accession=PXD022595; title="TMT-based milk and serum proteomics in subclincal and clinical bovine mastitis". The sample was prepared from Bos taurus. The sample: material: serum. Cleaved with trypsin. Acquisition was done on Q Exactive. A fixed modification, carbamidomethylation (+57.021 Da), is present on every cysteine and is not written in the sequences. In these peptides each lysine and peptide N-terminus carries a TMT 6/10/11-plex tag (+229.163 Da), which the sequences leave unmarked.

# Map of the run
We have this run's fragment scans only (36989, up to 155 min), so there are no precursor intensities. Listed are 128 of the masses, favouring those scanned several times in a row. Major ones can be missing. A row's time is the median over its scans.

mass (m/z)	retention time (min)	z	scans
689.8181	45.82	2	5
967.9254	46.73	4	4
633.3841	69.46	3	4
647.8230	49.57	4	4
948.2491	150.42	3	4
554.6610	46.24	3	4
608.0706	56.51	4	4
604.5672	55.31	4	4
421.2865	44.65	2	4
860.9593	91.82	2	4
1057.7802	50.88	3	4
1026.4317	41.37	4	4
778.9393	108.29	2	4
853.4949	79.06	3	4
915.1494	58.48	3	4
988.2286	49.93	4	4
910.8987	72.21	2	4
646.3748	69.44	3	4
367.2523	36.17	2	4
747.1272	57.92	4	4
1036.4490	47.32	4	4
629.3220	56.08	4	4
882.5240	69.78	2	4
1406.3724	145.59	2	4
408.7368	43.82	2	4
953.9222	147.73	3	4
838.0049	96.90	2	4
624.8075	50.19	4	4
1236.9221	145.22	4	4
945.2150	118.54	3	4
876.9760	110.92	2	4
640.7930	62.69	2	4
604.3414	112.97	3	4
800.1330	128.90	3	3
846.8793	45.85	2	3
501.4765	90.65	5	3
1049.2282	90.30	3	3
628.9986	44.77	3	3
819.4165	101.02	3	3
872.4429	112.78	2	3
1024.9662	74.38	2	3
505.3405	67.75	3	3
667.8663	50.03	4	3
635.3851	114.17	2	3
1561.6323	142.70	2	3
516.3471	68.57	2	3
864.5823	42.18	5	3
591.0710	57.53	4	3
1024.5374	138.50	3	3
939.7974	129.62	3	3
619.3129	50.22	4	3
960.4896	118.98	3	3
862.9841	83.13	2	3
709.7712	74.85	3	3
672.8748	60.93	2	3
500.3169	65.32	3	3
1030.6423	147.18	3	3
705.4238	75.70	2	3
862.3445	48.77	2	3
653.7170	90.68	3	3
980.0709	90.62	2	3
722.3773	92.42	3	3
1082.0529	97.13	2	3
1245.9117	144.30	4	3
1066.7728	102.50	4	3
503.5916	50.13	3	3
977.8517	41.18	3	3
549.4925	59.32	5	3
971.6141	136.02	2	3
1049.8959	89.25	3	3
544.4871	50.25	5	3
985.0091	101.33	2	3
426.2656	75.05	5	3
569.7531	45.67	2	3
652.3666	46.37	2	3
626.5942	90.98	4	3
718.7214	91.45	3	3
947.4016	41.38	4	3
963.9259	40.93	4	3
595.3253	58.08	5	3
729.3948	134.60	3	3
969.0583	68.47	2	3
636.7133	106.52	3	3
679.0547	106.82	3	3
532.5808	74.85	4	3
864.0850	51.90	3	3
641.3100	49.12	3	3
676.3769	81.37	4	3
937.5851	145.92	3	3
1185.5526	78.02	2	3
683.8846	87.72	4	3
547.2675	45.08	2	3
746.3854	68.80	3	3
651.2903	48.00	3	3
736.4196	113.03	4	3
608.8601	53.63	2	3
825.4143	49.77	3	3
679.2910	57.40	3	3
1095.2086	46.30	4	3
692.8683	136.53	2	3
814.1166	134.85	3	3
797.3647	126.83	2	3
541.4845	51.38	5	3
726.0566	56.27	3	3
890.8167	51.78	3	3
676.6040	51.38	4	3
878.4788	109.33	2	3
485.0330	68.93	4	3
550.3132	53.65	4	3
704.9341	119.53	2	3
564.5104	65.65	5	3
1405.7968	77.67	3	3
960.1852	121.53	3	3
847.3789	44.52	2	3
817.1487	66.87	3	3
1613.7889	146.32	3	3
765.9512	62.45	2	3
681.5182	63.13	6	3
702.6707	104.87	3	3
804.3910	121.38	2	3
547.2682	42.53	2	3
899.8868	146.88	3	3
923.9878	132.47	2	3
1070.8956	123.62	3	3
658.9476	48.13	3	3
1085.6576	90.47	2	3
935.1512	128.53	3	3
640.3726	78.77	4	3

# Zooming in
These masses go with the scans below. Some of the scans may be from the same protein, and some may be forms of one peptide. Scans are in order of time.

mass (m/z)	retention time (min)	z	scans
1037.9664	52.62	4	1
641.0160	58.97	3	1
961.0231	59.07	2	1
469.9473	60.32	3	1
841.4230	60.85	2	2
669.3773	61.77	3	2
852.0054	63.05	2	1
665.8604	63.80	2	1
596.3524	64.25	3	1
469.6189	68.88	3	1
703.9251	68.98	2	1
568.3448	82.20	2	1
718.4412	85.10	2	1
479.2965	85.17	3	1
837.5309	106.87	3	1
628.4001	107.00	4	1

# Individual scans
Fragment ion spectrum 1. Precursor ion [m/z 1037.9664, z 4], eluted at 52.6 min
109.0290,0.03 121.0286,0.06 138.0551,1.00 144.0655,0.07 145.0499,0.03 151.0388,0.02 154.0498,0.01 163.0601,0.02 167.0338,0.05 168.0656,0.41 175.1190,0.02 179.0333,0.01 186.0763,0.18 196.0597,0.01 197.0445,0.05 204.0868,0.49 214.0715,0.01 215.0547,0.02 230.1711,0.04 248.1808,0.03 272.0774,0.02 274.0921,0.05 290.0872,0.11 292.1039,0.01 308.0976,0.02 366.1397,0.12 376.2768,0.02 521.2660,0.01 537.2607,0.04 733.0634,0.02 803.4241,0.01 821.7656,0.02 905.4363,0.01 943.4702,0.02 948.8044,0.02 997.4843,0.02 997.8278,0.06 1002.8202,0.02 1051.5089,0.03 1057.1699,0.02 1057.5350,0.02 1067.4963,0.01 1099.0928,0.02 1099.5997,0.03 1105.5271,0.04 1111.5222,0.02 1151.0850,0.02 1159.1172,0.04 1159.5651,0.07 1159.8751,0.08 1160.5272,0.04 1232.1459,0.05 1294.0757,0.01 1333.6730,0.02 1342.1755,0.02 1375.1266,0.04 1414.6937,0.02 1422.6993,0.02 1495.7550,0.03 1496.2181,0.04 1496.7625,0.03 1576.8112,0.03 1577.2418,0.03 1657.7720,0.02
Peak identities: nothing assigned
Sequence: no peptide assigned

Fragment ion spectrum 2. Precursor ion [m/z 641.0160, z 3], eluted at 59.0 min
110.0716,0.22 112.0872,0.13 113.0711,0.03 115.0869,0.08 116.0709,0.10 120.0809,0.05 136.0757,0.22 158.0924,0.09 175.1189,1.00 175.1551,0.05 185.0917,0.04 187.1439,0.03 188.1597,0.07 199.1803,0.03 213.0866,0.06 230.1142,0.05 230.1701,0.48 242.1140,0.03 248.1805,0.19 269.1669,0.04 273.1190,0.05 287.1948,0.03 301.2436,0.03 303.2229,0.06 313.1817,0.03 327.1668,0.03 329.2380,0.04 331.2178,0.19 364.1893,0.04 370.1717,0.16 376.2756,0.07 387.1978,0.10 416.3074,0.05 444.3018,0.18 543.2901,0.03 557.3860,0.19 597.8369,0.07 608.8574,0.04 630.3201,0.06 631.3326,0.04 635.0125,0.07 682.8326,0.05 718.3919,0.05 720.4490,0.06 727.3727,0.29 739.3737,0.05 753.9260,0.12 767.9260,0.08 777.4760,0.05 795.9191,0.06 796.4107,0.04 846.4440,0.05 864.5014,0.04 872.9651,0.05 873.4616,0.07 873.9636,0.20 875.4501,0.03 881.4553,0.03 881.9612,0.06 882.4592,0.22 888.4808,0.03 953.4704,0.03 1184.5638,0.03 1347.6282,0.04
Peak identities: immonium R-NH3 (112.09), immonium Y (136.08), y1-NH3 (158.09), y1 (175.12), int. PS (185.09), int. PD (213.09), whole tag (230.17), int. PSG (242.11), y2-NH3 (273.12), a1 (303.22), b1 (331.22), y7 2+ (364.19), y3-NH3 (370.17), y3 (387.20), a2 (416.31), b2 (444.30), y5 (543.29), b3 (557.39), b9 2+ (597.84), y6 (630.32), precursor-H2O 3+ (635.01), y13 2+ (682.83), b12 2+ (718.39), b4 (720.45), y7 (727.37), y14 2+ (739.37), b13 2+ (767.93), b5 (777.48), y15 2+ (795.92), b6 (864.50), b15 2+ (873.96), y12-NH3 (1184.56), y13-NH3 (1347.63)
Sequence: TIIYGSSSRPSGVPDR [0.99]
Source protein: Ig-like domain-containing protein (G5E5V1)

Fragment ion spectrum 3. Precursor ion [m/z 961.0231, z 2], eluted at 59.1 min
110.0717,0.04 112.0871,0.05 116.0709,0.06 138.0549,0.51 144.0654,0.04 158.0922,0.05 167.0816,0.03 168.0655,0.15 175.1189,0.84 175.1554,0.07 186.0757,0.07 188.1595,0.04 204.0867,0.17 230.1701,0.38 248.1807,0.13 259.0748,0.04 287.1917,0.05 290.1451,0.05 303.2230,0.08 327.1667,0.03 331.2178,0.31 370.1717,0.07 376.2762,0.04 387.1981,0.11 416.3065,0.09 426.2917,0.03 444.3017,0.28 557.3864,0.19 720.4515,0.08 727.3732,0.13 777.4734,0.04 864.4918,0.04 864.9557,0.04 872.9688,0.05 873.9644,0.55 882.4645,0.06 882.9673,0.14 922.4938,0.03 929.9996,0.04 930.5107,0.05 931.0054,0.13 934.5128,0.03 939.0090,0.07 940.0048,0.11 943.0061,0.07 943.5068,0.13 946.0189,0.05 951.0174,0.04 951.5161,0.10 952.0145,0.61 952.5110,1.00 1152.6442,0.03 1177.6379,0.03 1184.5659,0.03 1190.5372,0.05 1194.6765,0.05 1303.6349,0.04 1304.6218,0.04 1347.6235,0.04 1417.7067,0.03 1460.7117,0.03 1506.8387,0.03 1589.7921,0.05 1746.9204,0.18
Same neutral mass as scan 2, in a different charge state and at about the same time. Recurring here: that scan's b2, b3, b4, b5, b15 2+, y1, y3 and y7.
Peak identities: immonium R-NH3 (112.09), y1-NH3 (158.09), y1 (175.12), whole tag (230.17), y2 (290.15), a1 (303.22), b1 (331.22), y3-NH3 (370.17), y3 (387.20), a2 (416.31), b2-H2O (426.29), b2 (444.30), b3 (557.39), b4 (720.45), y7 (727.37), b5 (777.47), b15-H2O 2+ (864.96), b15 2+ (873.96), precursor-H2O 2+ (952.01), precursor-NH3 2+ (952.51), b9-NH3 (1177.64), y12-NH3 (1184.57), b9 (1194.68), y13-NH3 (1347.62), y14-NH3 (1460.71), b15 (1746.92)
Sequence: TIIYGSSSRPSGVPDR [0.99]
Source protein: Ig-like domain-containing protein (G5E5V1)

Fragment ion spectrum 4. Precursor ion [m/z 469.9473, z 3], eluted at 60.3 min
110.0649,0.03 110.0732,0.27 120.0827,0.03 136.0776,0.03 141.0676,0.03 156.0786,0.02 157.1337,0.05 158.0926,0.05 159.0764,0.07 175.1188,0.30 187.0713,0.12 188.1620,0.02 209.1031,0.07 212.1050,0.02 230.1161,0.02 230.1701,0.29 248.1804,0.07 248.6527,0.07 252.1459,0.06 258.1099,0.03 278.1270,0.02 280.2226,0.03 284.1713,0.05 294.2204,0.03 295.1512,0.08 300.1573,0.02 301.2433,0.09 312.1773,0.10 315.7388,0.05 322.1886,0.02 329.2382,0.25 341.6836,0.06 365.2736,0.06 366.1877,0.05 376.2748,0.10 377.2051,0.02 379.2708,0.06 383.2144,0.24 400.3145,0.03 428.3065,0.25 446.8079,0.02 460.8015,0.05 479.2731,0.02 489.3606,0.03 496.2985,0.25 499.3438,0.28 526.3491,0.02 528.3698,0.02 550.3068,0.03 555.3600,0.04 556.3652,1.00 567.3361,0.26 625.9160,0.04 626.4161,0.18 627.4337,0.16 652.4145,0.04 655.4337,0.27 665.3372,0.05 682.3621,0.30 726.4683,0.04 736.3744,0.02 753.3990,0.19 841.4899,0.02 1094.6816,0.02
Peak identities: immonium H (110.07), y1-NH3 (158.09), int. AN[Deamidated]-CO (159.08), y1 (175.12), int. AN[Deamidated] (187.07), int. AH (209.10), whole tag (230.17), y4 2+ (248.65), int. AN[Deamidated]A (258.11), y5 2+ (284.17), y2-NH3 (295.15), int. N[Deamidated]AL (300.16), a1 (301.24), y2 (312.18), int. LAH (322.19), b1 (329.24), y6 2+ (341.68), y3-NH3 (366.19), y7 2+ (377.21), y3 (383.21), a2 (400.31), b2 (428.31), y4-NH3 (479.27), y4 (496.30), b3 (499.34), a4 (528.37), y5-NH3 (550.31), b4 (556.37), y5 (567.34), a5 (627.43), b5 (655.43), y6-NH3 (665.34), y6 (682.36), b6 (726.47), y7-NH3 (736.37), y7 (753.40), b7 (841.49)
Sequence: VVAGVAN[Deamidated]ALAHR [0.99]
Source protein: Hemoglobin subunit beta (HBB, P02070) (or a close relative)

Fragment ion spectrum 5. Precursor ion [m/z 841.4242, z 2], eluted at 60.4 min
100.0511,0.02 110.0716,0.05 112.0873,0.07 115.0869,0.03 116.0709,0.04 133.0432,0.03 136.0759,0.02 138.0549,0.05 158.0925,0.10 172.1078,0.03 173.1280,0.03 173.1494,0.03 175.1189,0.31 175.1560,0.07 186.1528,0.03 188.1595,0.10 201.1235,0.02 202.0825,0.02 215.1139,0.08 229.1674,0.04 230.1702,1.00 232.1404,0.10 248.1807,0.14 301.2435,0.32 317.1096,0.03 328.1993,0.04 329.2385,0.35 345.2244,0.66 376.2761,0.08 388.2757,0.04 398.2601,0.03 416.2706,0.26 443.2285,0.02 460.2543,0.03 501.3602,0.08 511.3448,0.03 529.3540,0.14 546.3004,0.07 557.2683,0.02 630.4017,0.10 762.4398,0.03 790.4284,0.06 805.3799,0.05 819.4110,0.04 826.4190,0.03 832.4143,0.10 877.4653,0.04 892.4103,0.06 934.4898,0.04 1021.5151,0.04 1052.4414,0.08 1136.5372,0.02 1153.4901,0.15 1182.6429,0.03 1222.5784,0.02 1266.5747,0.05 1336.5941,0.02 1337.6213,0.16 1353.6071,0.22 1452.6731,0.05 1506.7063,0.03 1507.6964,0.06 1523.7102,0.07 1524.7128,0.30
Peak identities: immonium R-NH3 (112.09), immonium C(cam) (133.04), y1-NH3 (158.09), int. SI-CO (173.13), y1 (175.12), int. SI (201.12), int. SN (202.08), y2-NH3 (215.11), whole tag (230.17), y2 (232.14), a1 (301.24), int. SNN[Deamidated] (317.11), y3-NH3 (328.20), b1 (329.24), y3 (345.22), a2 (388.28), b2-H2O (398.26), b2 (416.27), y4-NH3 (443.23), y4 (460.25), a3 (501.36), b3-H2O (511.34), b3 (529.35), y5-NH3 (557.27), b4 (630.40), a5 (762.44), b5 (790.43), y8 (805.38), precursor-H2O 2+ (832.41), b6 (877.47), y9 (892.41), b7 (934.49), b8 (1021.52), y10 (1052.44), y11 (1153.49), y12 (1266.57), b11 (1337.62), y13 (1353.61)
Sequence: VSITCSGSSNN[Deamidated]IGR [0.99]
Source protein: Ig-like domain-containing protein (G5E5V1)

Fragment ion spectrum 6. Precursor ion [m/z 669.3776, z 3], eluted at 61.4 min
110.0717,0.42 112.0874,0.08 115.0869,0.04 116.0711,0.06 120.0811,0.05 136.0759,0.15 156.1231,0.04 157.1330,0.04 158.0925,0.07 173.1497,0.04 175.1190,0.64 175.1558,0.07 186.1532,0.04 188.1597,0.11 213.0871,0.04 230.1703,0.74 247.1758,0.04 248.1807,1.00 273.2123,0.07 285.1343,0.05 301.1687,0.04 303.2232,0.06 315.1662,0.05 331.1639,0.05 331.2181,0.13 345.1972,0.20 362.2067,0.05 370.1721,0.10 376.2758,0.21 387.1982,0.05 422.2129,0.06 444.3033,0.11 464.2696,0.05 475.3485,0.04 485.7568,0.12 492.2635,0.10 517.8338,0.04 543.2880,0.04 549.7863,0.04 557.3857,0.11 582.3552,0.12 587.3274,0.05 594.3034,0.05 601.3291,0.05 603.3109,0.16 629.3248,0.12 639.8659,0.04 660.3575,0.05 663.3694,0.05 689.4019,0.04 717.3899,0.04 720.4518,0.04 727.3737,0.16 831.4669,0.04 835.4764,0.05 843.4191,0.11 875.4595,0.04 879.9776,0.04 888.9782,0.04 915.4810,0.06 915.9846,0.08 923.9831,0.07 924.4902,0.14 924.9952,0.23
Peak identities: immonium R-NH3 (112.09), immonium Y (136.08), y1-NH3 (158.09), y1 (175.12), whole tag (230.17), a1 (303.22), b1 (331.22), y3-NH3 (370.17), y3 (387.20), b2 (444.30), y5 (543.29), b3 (557.39), b4 (720.45), y7 (727.37)
Sequence: TIIYASSRRPSGVPDR via the M+2 peak [0.99]
Source protein: Ig lamda chain variable region (A0A6B9SDW4)

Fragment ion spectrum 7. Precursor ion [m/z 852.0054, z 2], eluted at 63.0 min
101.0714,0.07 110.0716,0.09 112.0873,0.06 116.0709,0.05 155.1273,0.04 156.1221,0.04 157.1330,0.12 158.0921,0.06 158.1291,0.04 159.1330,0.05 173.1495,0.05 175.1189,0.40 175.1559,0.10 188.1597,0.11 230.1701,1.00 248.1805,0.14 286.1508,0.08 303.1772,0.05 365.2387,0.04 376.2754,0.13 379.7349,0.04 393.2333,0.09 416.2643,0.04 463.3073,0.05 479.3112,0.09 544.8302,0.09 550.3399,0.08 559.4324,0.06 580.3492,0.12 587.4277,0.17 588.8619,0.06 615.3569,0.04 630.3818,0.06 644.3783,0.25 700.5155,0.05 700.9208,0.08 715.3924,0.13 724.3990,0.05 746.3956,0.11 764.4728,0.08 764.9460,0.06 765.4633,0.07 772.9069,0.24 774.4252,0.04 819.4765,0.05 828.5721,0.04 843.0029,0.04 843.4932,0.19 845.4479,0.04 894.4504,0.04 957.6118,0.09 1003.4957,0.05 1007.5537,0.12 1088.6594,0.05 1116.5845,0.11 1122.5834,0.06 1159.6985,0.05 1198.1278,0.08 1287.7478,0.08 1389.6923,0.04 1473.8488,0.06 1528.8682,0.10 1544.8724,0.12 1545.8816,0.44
Peak identities: immonium Q (101.07), immonium R-NH3 (112.09), y1-NH3 (158.09), y1 (175.12), whole tag (230.17), y2-NH3 (286.15), y2 (303.18), y3 (416.26), b5 2+ (544.83), a1 (559.43), b6 2+ (580.35), b1 (587.43), y5 (615.36), b7 2+ (644.38), b2 (700.52), b8 2+ (700.92), y6 (746.40), b9 2+ (764.95), b3 (828.57), precursor-H2O 2+ (843.00), precursor-NH3 2+ (843.49), b4 (957.61), y8 (1003.50), b5 (1088.66), y9 (1116.58), b6 (1159.70), b7 (1287.75)
Sequence: KLQEMAQIQR [0.99]
Source protein: Pregnancy zone protein (LOC506828, F1MJK3)

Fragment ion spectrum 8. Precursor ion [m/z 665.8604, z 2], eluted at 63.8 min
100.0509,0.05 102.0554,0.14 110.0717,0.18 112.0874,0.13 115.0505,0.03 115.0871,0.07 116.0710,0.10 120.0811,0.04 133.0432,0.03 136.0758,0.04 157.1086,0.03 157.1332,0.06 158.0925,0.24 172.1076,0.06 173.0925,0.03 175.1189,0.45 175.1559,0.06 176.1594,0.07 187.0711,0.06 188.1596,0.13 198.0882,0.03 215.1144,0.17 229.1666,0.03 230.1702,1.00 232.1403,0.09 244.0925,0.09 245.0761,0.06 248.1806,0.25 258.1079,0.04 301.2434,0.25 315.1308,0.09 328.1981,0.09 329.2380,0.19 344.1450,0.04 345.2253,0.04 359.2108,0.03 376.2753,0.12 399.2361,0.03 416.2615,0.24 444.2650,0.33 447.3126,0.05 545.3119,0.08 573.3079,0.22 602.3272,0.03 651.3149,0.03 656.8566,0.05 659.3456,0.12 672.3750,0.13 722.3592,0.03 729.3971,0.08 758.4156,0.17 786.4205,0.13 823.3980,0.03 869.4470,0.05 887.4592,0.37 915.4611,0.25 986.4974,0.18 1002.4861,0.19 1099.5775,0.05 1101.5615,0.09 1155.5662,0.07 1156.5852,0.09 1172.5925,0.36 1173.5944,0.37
Peak identities: immonium E (102.06), immonium R-NH3 (112.09), int. GG (115.05), y1-H2O (157.11), y1-NH3 (158.09), y1 (175.12), int. GE (187.07), y2-NH3 (215.11), whole tag (230.17), y2 (232.14), int. GGE (244.09), int. DE (245.08), int. GEA (258.11), a1 (301.24), int. GGEA (315.13), y3-NH3 (328.20), b1 (329.24), int. DEV (344.15), y3 (345.23), y4-NH3 (399.24), y4 (416.26), b2 (444.27), b3 (573.31), y6 (602.33), precursor-H2O 2+ (656.86), y7 (659.35), b4 (672.38), b5 (729.40), y8 (758.42), b6 (786.42), y9-H2O (869.45), y9 (887.46), b7 (915.46), b8 (986.50), y10 (1002.49), b9 (1099.58)
Sequence: VDEVGGEALGR [0.99]
Source protein: Hemoglobin subunit beta (HBB, P02070) (or a close relative)

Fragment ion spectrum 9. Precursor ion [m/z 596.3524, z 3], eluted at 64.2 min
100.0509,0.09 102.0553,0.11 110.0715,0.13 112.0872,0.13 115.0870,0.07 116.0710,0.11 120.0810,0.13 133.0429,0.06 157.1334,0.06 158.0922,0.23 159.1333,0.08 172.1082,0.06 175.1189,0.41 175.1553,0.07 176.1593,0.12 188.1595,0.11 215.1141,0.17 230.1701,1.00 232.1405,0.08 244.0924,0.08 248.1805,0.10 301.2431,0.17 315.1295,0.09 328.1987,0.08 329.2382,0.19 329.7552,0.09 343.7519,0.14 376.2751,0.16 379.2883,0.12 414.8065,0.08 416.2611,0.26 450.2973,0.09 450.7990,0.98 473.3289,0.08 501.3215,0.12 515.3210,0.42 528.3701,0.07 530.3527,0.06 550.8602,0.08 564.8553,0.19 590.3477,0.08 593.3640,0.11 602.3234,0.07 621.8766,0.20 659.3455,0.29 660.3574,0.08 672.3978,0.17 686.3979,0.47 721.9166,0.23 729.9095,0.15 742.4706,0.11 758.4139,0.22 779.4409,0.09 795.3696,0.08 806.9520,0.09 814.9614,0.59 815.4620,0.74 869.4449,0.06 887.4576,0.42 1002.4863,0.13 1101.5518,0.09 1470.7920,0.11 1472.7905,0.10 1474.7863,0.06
Compared with scan 8, this peptide measures about 456.33 Da heavier. The peaks in common include scan 8's y1, y2, y4, y6, y7, y8, y9 and y10.
Peak identities: immonium E (102.06), immonium R-NH3 (112.09), y1-NH3 (158.09), y1 (175.12), y2-NH3 (215.11), whole tag (230.17), y2 (232.14), int. GGE (244.09), a1 (301.24), int. GGEA (315.13), y3-NH3 (328.20), b1 (329.24), b2 2+ (343.75), y4 (416.26), b4 2+ (450.80), b5 2+ (515.32), b6 2+ (564.86), precursor-H2O 3+ (590.35), b7 2+ (593.36), y6 (602.32), b8 2+ (621.88), y7 (659.35), b9 2+ (686.40), b10 2+ (721.92), y12 2+ (729.91), y8 (758.41), y9-H2O (869.44), y9 (887.46), y10 (1002.49), y11 (1101.55)
Sequence: VKVDEVGGEALGR [0.99]
Source protein: Hemoglobin subunit beta (HBB, P02070) (or a close relative)

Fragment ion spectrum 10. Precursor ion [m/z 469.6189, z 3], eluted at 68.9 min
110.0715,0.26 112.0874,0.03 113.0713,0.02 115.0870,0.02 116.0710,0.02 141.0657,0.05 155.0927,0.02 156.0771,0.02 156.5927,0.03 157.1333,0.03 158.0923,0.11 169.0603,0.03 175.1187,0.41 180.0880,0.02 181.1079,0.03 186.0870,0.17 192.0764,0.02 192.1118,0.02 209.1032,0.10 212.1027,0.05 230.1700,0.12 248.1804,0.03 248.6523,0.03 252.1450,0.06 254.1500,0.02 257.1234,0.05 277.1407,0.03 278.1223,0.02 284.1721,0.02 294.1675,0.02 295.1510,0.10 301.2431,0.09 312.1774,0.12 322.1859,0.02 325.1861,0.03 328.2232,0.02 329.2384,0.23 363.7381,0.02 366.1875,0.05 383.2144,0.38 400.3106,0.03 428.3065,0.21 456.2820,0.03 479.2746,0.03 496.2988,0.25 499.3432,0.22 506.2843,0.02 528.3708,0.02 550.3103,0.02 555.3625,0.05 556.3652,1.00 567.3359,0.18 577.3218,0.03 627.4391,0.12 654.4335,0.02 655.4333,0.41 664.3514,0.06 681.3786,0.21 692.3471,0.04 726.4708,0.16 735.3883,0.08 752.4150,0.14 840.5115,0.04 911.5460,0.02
Relative to scan 4, this peptide measures about 0.99 Da lighter. Shared peaks include that scan's b6, y1, y2, y3, y4, y4 2+, y5 and y5 2+. Shifted by that mass: that scan's b7 to 840.51, y6 to 681.38, y7 to 752.42.
Peak identities: immonium H (110.07), immonium R-NH3 (112.09), y2 2+ (156.59), y1-NH3 (158.09), y1 (175.12), int. AH-CO (181.11), int. AN (186.09), y3 2+ (192.11), int. AH (209.10), whole tag (230.17), y4 2+ (248.65), int. ANA (257.12), y5 2+ (284.17), y2-H2O (294.17), y2-NH3 (295.15), a1 (301.24), y2 (312.18), int. LAH (322.19), b1 (329.24), y3-NH3 (366.19), y3 (383.21), a2 (400.31), b2 (428.31), y4-NH3 (479.27), y4 (496.30), b3 (499.34), a4 (528.37), y5-NH3 (550.31), b4 (556.37), y5 (567.34), a5 (627.44), b5 (655.43), y6-NH3 (664.35), y6 (681.38), b6 (726.47), y7-NH3 (735.39), y7 (752.42), b7 (840.51), b8 (911.55)
Sequence: VVAGVANALAHR [0.99]
Source protein: Hemoglobin subunit beta (HBB, P02070) (or a close relative)

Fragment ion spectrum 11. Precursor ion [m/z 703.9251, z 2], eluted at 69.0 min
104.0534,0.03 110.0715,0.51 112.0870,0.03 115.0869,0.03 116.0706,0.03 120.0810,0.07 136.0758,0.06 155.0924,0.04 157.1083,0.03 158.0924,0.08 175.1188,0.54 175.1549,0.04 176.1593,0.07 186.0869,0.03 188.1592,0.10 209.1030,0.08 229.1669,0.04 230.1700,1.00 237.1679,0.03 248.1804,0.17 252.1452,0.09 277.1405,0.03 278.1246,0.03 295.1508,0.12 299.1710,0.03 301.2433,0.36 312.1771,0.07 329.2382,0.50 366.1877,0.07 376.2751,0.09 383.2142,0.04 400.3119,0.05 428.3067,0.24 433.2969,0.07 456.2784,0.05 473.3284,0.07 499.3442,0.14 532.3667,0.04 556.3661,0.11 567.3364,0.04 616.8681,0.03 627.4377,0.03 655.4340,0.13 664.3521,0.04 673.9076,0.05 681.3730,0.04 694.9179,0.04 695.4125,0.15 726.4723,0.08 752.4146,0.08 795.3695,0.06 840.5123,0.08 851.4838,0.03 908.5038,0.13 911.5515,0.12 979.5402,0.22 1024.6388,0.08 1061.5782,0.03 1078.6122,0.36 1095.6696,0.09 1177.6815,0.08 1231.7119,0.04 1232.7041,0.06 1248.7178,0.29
The same neutral mass as scan 10, in a different charge state and at about the same time. Shared peaks include scan 10's b7, b8, y1, y2, y3, y5, y6 and y7.
Peak identities: immonium H (110.07), immonium R-NH3 (112.09), y1-H2O (157.11), y1-NH3 (158.09), y1 (175.12), int. AN (186.09), int. AH (209.10), whole tag (230.17), y2-NH3 (295.15), int. NAL (299.17), a1 (301.24), y2 (312.18), b1 (329.24), y3-NH3 (366.19), y3 (383.21), a2 (400.31), b2 (428.31), b3 (499.34), b4 (556.37), y5 (567.34), b11 2+ (616.87), a5 (627.44), b5 (655.43), y6-NH3 (664.35), y6 (681.37), precursor-H2O 2+ (694.92), precursor-NH3 2+ (695.41), b6 (726.47), y7 (752.41), b7 (840.51), y8 (851.48), y9 (908.50), b8 (911.55), y10 (979.54), b9 (1024.64), y11-NH3 (1061.58), y11 (1078.61), b10 (1095.67)
Sequence: VVAGVANALAHR [0.99]
Source protein: Hemoglobin subunit beta (HBB, P02070) (or a close relative)

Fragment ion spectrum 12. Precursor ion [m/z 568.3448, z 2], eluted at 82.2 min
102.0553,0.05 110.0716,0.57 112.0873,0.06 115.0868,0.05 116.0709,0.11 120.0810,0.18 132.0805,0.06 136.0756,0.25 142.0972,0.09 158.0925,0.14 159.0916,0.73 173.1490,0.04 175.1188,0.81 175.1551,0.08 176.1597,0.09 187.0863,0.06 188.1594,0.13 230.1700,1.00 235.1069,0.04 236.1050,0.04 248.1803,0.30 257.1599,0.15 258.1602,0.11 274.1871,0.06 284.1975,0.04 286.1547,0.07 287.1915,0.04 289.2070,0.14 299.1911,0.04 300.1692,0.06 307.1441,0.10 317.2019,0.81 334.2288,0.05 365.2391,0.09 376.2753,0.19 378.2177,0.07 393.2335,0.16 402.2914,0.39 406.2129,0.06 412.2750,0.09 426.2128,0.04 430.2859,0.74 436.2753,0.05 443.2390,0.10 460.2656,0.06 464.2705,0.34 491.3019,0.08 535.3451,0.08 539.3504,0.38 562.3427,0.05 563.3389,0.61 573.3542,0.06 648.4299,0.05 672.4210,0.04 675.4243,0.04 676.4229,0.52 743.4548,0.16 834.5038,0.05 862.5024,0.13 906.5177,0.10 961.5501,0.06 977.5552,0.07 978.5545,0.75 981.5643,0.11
Peak identities: immonium E (102.06), immonium R-NH3 (112.09), immonium Y (136.08), y1-NH3 (158.09), y1 (175.12), whole tag (230.17), a1 (365.24), b1 (393.23), a2 (436.28), b2 (464.27), a3 (535.35), b3 (563.34), y4 (573.35), y5 (672.42), y6 (743.45)
Sequence: YAVERLR [0.45]
Source protein: Transmembrane protein 198 (TMEM198, Q08E36), if the peptide is right

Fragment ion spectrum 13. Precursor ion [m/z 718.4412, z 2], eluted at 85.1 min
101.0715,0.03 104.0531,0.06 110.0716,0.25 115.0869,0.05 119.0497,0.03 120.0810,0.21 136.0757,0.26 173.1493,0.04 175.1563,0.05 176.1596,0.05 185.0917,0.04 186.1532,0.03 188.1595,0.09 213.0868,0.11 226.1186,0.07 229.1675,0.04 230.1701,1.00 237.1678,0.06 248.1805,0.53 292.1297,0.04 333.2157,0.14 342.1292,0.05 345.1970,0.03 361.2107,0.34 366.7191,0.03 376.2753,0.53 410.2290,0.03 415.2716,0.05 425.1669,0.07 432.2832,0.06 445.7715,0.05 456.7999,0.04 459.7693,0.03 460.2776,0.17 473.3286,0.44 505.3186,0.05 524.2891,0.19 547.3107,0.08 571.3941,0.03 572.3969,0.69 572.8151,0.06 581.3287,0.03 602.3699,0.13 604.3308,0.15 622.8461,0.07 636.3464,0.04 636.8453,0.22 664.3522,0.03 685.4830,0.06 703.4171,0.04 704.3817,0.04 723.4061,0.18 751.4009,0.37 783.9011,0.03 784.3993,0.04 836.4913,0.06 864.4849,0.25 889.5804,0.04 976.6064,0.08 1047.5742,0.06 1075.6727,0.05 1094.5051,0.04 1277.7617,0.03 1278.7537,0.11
Peak identities: immonium M (104.05), immonium F (120.08), whole tag (230.17), int. SGF (292.13), a1 (333.22), b1 (361.21), y1 (376.28), a2 (432.28), b2 (460.28), b3 (547.31), y3 (572.40), b4 (604.33), y4 (685.48), a5 (723.41), b5 (751.40), a6 (836.49), b6 (864.48), y7 (976.61), y8 (1075.67)
Sequence: MVSGFIPVK [0.98]
Source protein: Pregnancy zone protein (LOC506828, F1MJK3)

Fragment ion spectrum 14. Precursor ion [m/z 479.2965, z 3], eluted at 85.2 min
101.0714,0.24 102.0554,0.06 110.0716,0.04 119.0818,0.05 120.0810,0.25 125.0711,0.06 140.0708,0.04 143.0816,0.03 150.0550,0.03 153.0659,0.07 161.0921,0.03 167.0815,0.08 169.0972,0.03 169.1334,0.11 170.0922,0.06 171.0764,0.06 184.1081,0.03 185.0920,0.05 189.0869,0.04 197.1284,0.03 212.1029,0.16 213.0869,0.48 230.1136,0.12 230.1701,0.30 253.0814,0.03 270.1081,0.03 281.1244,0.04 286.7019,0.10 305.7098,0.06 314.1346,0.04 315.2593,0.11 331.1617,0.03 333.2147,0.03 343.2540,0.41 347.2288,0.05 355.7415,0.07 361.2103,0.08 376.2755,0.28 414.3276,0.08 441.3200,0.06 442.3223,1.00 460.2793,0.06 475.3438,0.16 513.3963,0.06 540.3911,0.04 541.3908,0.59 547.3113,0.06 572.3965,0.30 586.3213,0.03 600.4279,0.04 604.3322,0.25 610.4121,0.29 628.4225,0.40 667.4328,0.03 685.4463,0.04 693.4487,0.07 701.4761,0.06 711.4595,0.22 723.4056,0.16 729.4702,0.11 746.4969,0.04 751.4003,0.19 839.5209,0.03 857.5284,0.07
Same neutral mass as scan 13, at another charge and at about the same time. Shared peaks include that scan's b1, b2, b3, b4, b5, y1 and y3.
Peak identities: immonium F (120.08), whole tag (230.17), y3 2+ (286.70), a1 (333.21), b1 (361.21), y1 (376.28), b2 (460.28), y2 (475.34), b3 (547.31), y3 (572.40), b4-H2O (586.32), b4 (604.33), a5 (723.41), b5 (751.40)
Sequence: MVSGFIPVK [0.99]
Source protein: Pregnancy zone protein (LOC506828, F1MJK3)

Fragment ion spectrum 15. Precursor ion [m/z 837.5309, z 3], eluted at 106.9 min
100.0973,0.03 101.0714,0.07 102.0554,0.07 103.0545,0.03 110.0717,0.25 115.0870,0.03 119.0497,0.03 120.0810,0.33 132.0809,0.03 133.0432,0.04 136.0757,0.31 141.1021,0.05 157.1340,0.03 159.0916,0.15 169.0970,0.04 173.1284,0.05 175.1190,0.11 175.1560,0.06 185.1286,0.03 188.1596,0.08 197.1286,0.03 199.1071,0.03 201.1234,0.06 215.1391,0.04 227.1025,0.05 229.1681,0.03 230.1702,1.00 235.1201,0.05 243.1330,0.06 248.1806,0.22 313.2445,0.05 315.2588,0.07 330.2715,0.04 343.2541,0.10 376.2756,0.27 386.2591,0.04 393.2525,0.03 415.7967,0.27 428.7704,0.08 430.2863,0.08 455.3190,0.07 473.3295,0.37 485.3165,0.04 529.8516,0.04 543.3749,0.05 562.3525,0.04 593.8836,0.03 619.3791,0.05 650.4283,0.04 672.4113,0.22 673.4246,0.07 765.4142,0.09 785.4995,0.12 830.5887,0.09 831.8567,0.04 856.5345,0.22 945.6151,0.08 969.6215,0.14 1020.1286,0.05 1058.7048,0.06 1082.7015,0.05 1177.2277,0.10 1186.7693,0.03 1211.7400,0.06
Peak identities: immonium Q (101.07), immonium E (102.06), whole tag (230.17), a1 (315.26), b1 (343.25), y1 (376.28), y3 2+ (415.80), b2 (430.29), y2-H2O (455.32), y2 (473.33), y5 2+ (529.85), b3 (543.37), y6 2+ (593.88), y7 2+ (650.43), b4 (672.41), b5 (785.50), y3 (830.59), precursor-NH3 3+ (831.86), b6 (856.53), y4 (945.62), b7 (969.62), y5 (1058.70), b8 (1082.70), y6 (1186.77), b9 (1211.74)
Sequence: LSLEIALLELQIDKPK [0.99]
Source protein: C4b-binding protein alpha-like (LOC510860, Q1RMN9)

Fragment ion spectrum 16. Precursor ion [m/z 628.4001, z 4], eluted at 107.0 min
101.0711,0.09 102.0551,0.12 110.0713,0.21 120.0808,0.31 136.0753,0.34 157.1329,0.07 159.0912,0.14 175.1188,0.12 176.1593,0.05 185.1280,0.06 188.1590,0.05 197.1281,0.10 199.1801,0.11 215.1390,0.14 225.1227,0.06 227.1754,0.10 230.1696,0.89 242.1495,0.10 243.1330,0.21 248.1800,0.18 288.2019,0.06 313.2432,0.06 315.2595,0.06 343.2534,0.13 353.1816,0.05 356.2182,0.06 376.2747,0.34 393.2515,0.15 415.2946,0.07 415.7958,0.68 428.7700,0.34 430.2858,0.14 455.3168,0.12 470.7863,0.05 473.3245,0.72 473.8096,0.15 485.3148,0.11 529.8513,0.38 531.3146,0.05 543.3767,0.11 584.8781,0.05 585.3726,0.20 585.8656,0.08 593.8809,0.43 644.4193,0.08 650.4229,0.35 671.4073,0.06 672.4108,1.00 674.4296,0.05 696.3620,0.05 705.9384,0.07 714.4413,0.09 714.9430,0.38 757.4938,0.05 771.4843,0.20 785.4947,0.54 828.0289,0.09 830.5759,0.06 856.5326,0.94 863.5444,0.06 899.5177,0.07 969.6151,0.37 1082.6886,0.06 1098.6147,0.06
The same neutral mass as scan 15, at another charge and at about the same time. The peaks in common include scan 15's b6, b7, y1, y2, y3 2+, y5 2+, y6 2+ and y7 2+.
Peak identities: immonium Q (101.07), immonium E (102.06), int. IA-CO (157.13), int. IA (185.13), int. LL-CO (199.18), int. LE-CO (215.14), int. LE-H2O (225.12), int. LL (227.18), whole tag (230.17), int. LQ (242.15), int. LE (243.13), a1 (315.26), b1 (343.25), int. LEI (356.22), y1 (376.27), y3 2+ (415.80), b2 (430.29), y2-H2O (455.32), y2 (473.32), y5 2+ (529.85), y6-H2O 2+ (584.88), y6-NH3 2+ (585.37), y6 2+ (593.88), a4 (644.42), y7 2+ (650.42), b4 (672.41), y8-H2O 2+ (705.94), y8 2+ (714.94), y9 2+ (771.48), b5 (785.49), y10 2+ (828.03), b6 (856.53), y11 2+ (863.54), b7 (969.62)
Sequence: LSLEIALLELQIDKPK [0.99]
Source protein: C4b-binding protein alpha-like (LOC510860, Q1RMN9)

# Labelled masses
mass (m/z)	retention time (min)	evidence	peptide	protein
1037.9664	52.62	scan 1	unknown	-
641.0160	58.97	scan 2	TIIYGSSSRPSGVPDR	Ig-like domain-containing protein (G5E5V1)
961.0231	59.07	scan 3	TIIYGSSSRPSGVPDR	Ig-like domain-containing protein (G5E5V1)
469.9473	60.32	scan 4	VVAGVAN[Deamidated]ALAHR	HBB (or a close relative)
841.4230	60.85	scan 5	VSITCSGSSNN[Deamidated]IGR	Ig-like domain-containing protein (G5E5V1)
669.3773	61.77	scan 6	TIIYASSRRPSGVPDR via the M+2 peak	Ig lamda chain variable region (A0A6B9SDW4)
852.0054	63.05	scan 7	KLQEMAQIQR	Pregnancy zone protein (F1MJK3)
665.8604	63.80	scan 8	VDEVGGEALGR	HBB (or a close relative)
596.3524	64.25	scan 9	VKVDEVGGEALGR	HBB (or a close relative)
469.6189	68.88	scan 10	VVAGVANALAHR	HBB (or a close relative)
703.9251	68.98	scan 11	VVAGVANALAHR	HBB (or a close relative)
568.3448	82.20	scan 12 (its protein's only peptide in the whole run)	YAVERLR (only a guess)	TMEM198, if the peptide is right (rests on one peptide)
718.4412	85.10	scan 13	MVSGFIPVK	Pregnancy zone protein (F1MJK3)
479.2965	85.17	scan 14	MVSGFIPVK	Pregnancy zone protein (F1MJK3)
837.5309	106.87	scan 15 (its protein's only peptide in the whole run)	LSLEIALLELQIDKPK	C4b-binding protein alpha-like (Q1RMN9) (rests on one peptide)
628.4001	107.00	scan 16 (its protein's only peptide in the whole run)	LSLEIALLELQIDKPK	C4b-binding protein alpha-like (Q1RMN9) (rests on one peptide)

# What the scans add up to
- Scans 2, 3 and 5: 2 peptides of Ig-like domain-containing protein (G5E5V1). These scans cover residues 18-31 and 47-62 of its 122 residues.
- Scans 4, 8, 9, 10 and 11: 3 peptides of Hemoglobin subunit beta (HBB, P02070). These scans cover residues 17-29 and 132-143 of its 145 residues. 2 of the peptides could also come from a close relative.
- Scans 7, 13 and 14: 2 peptides of Pregnancy zone protein (LOC506828, F1MJK3). These scans cover residues 1400-1408 and 1413-1422 of its 1491 residues.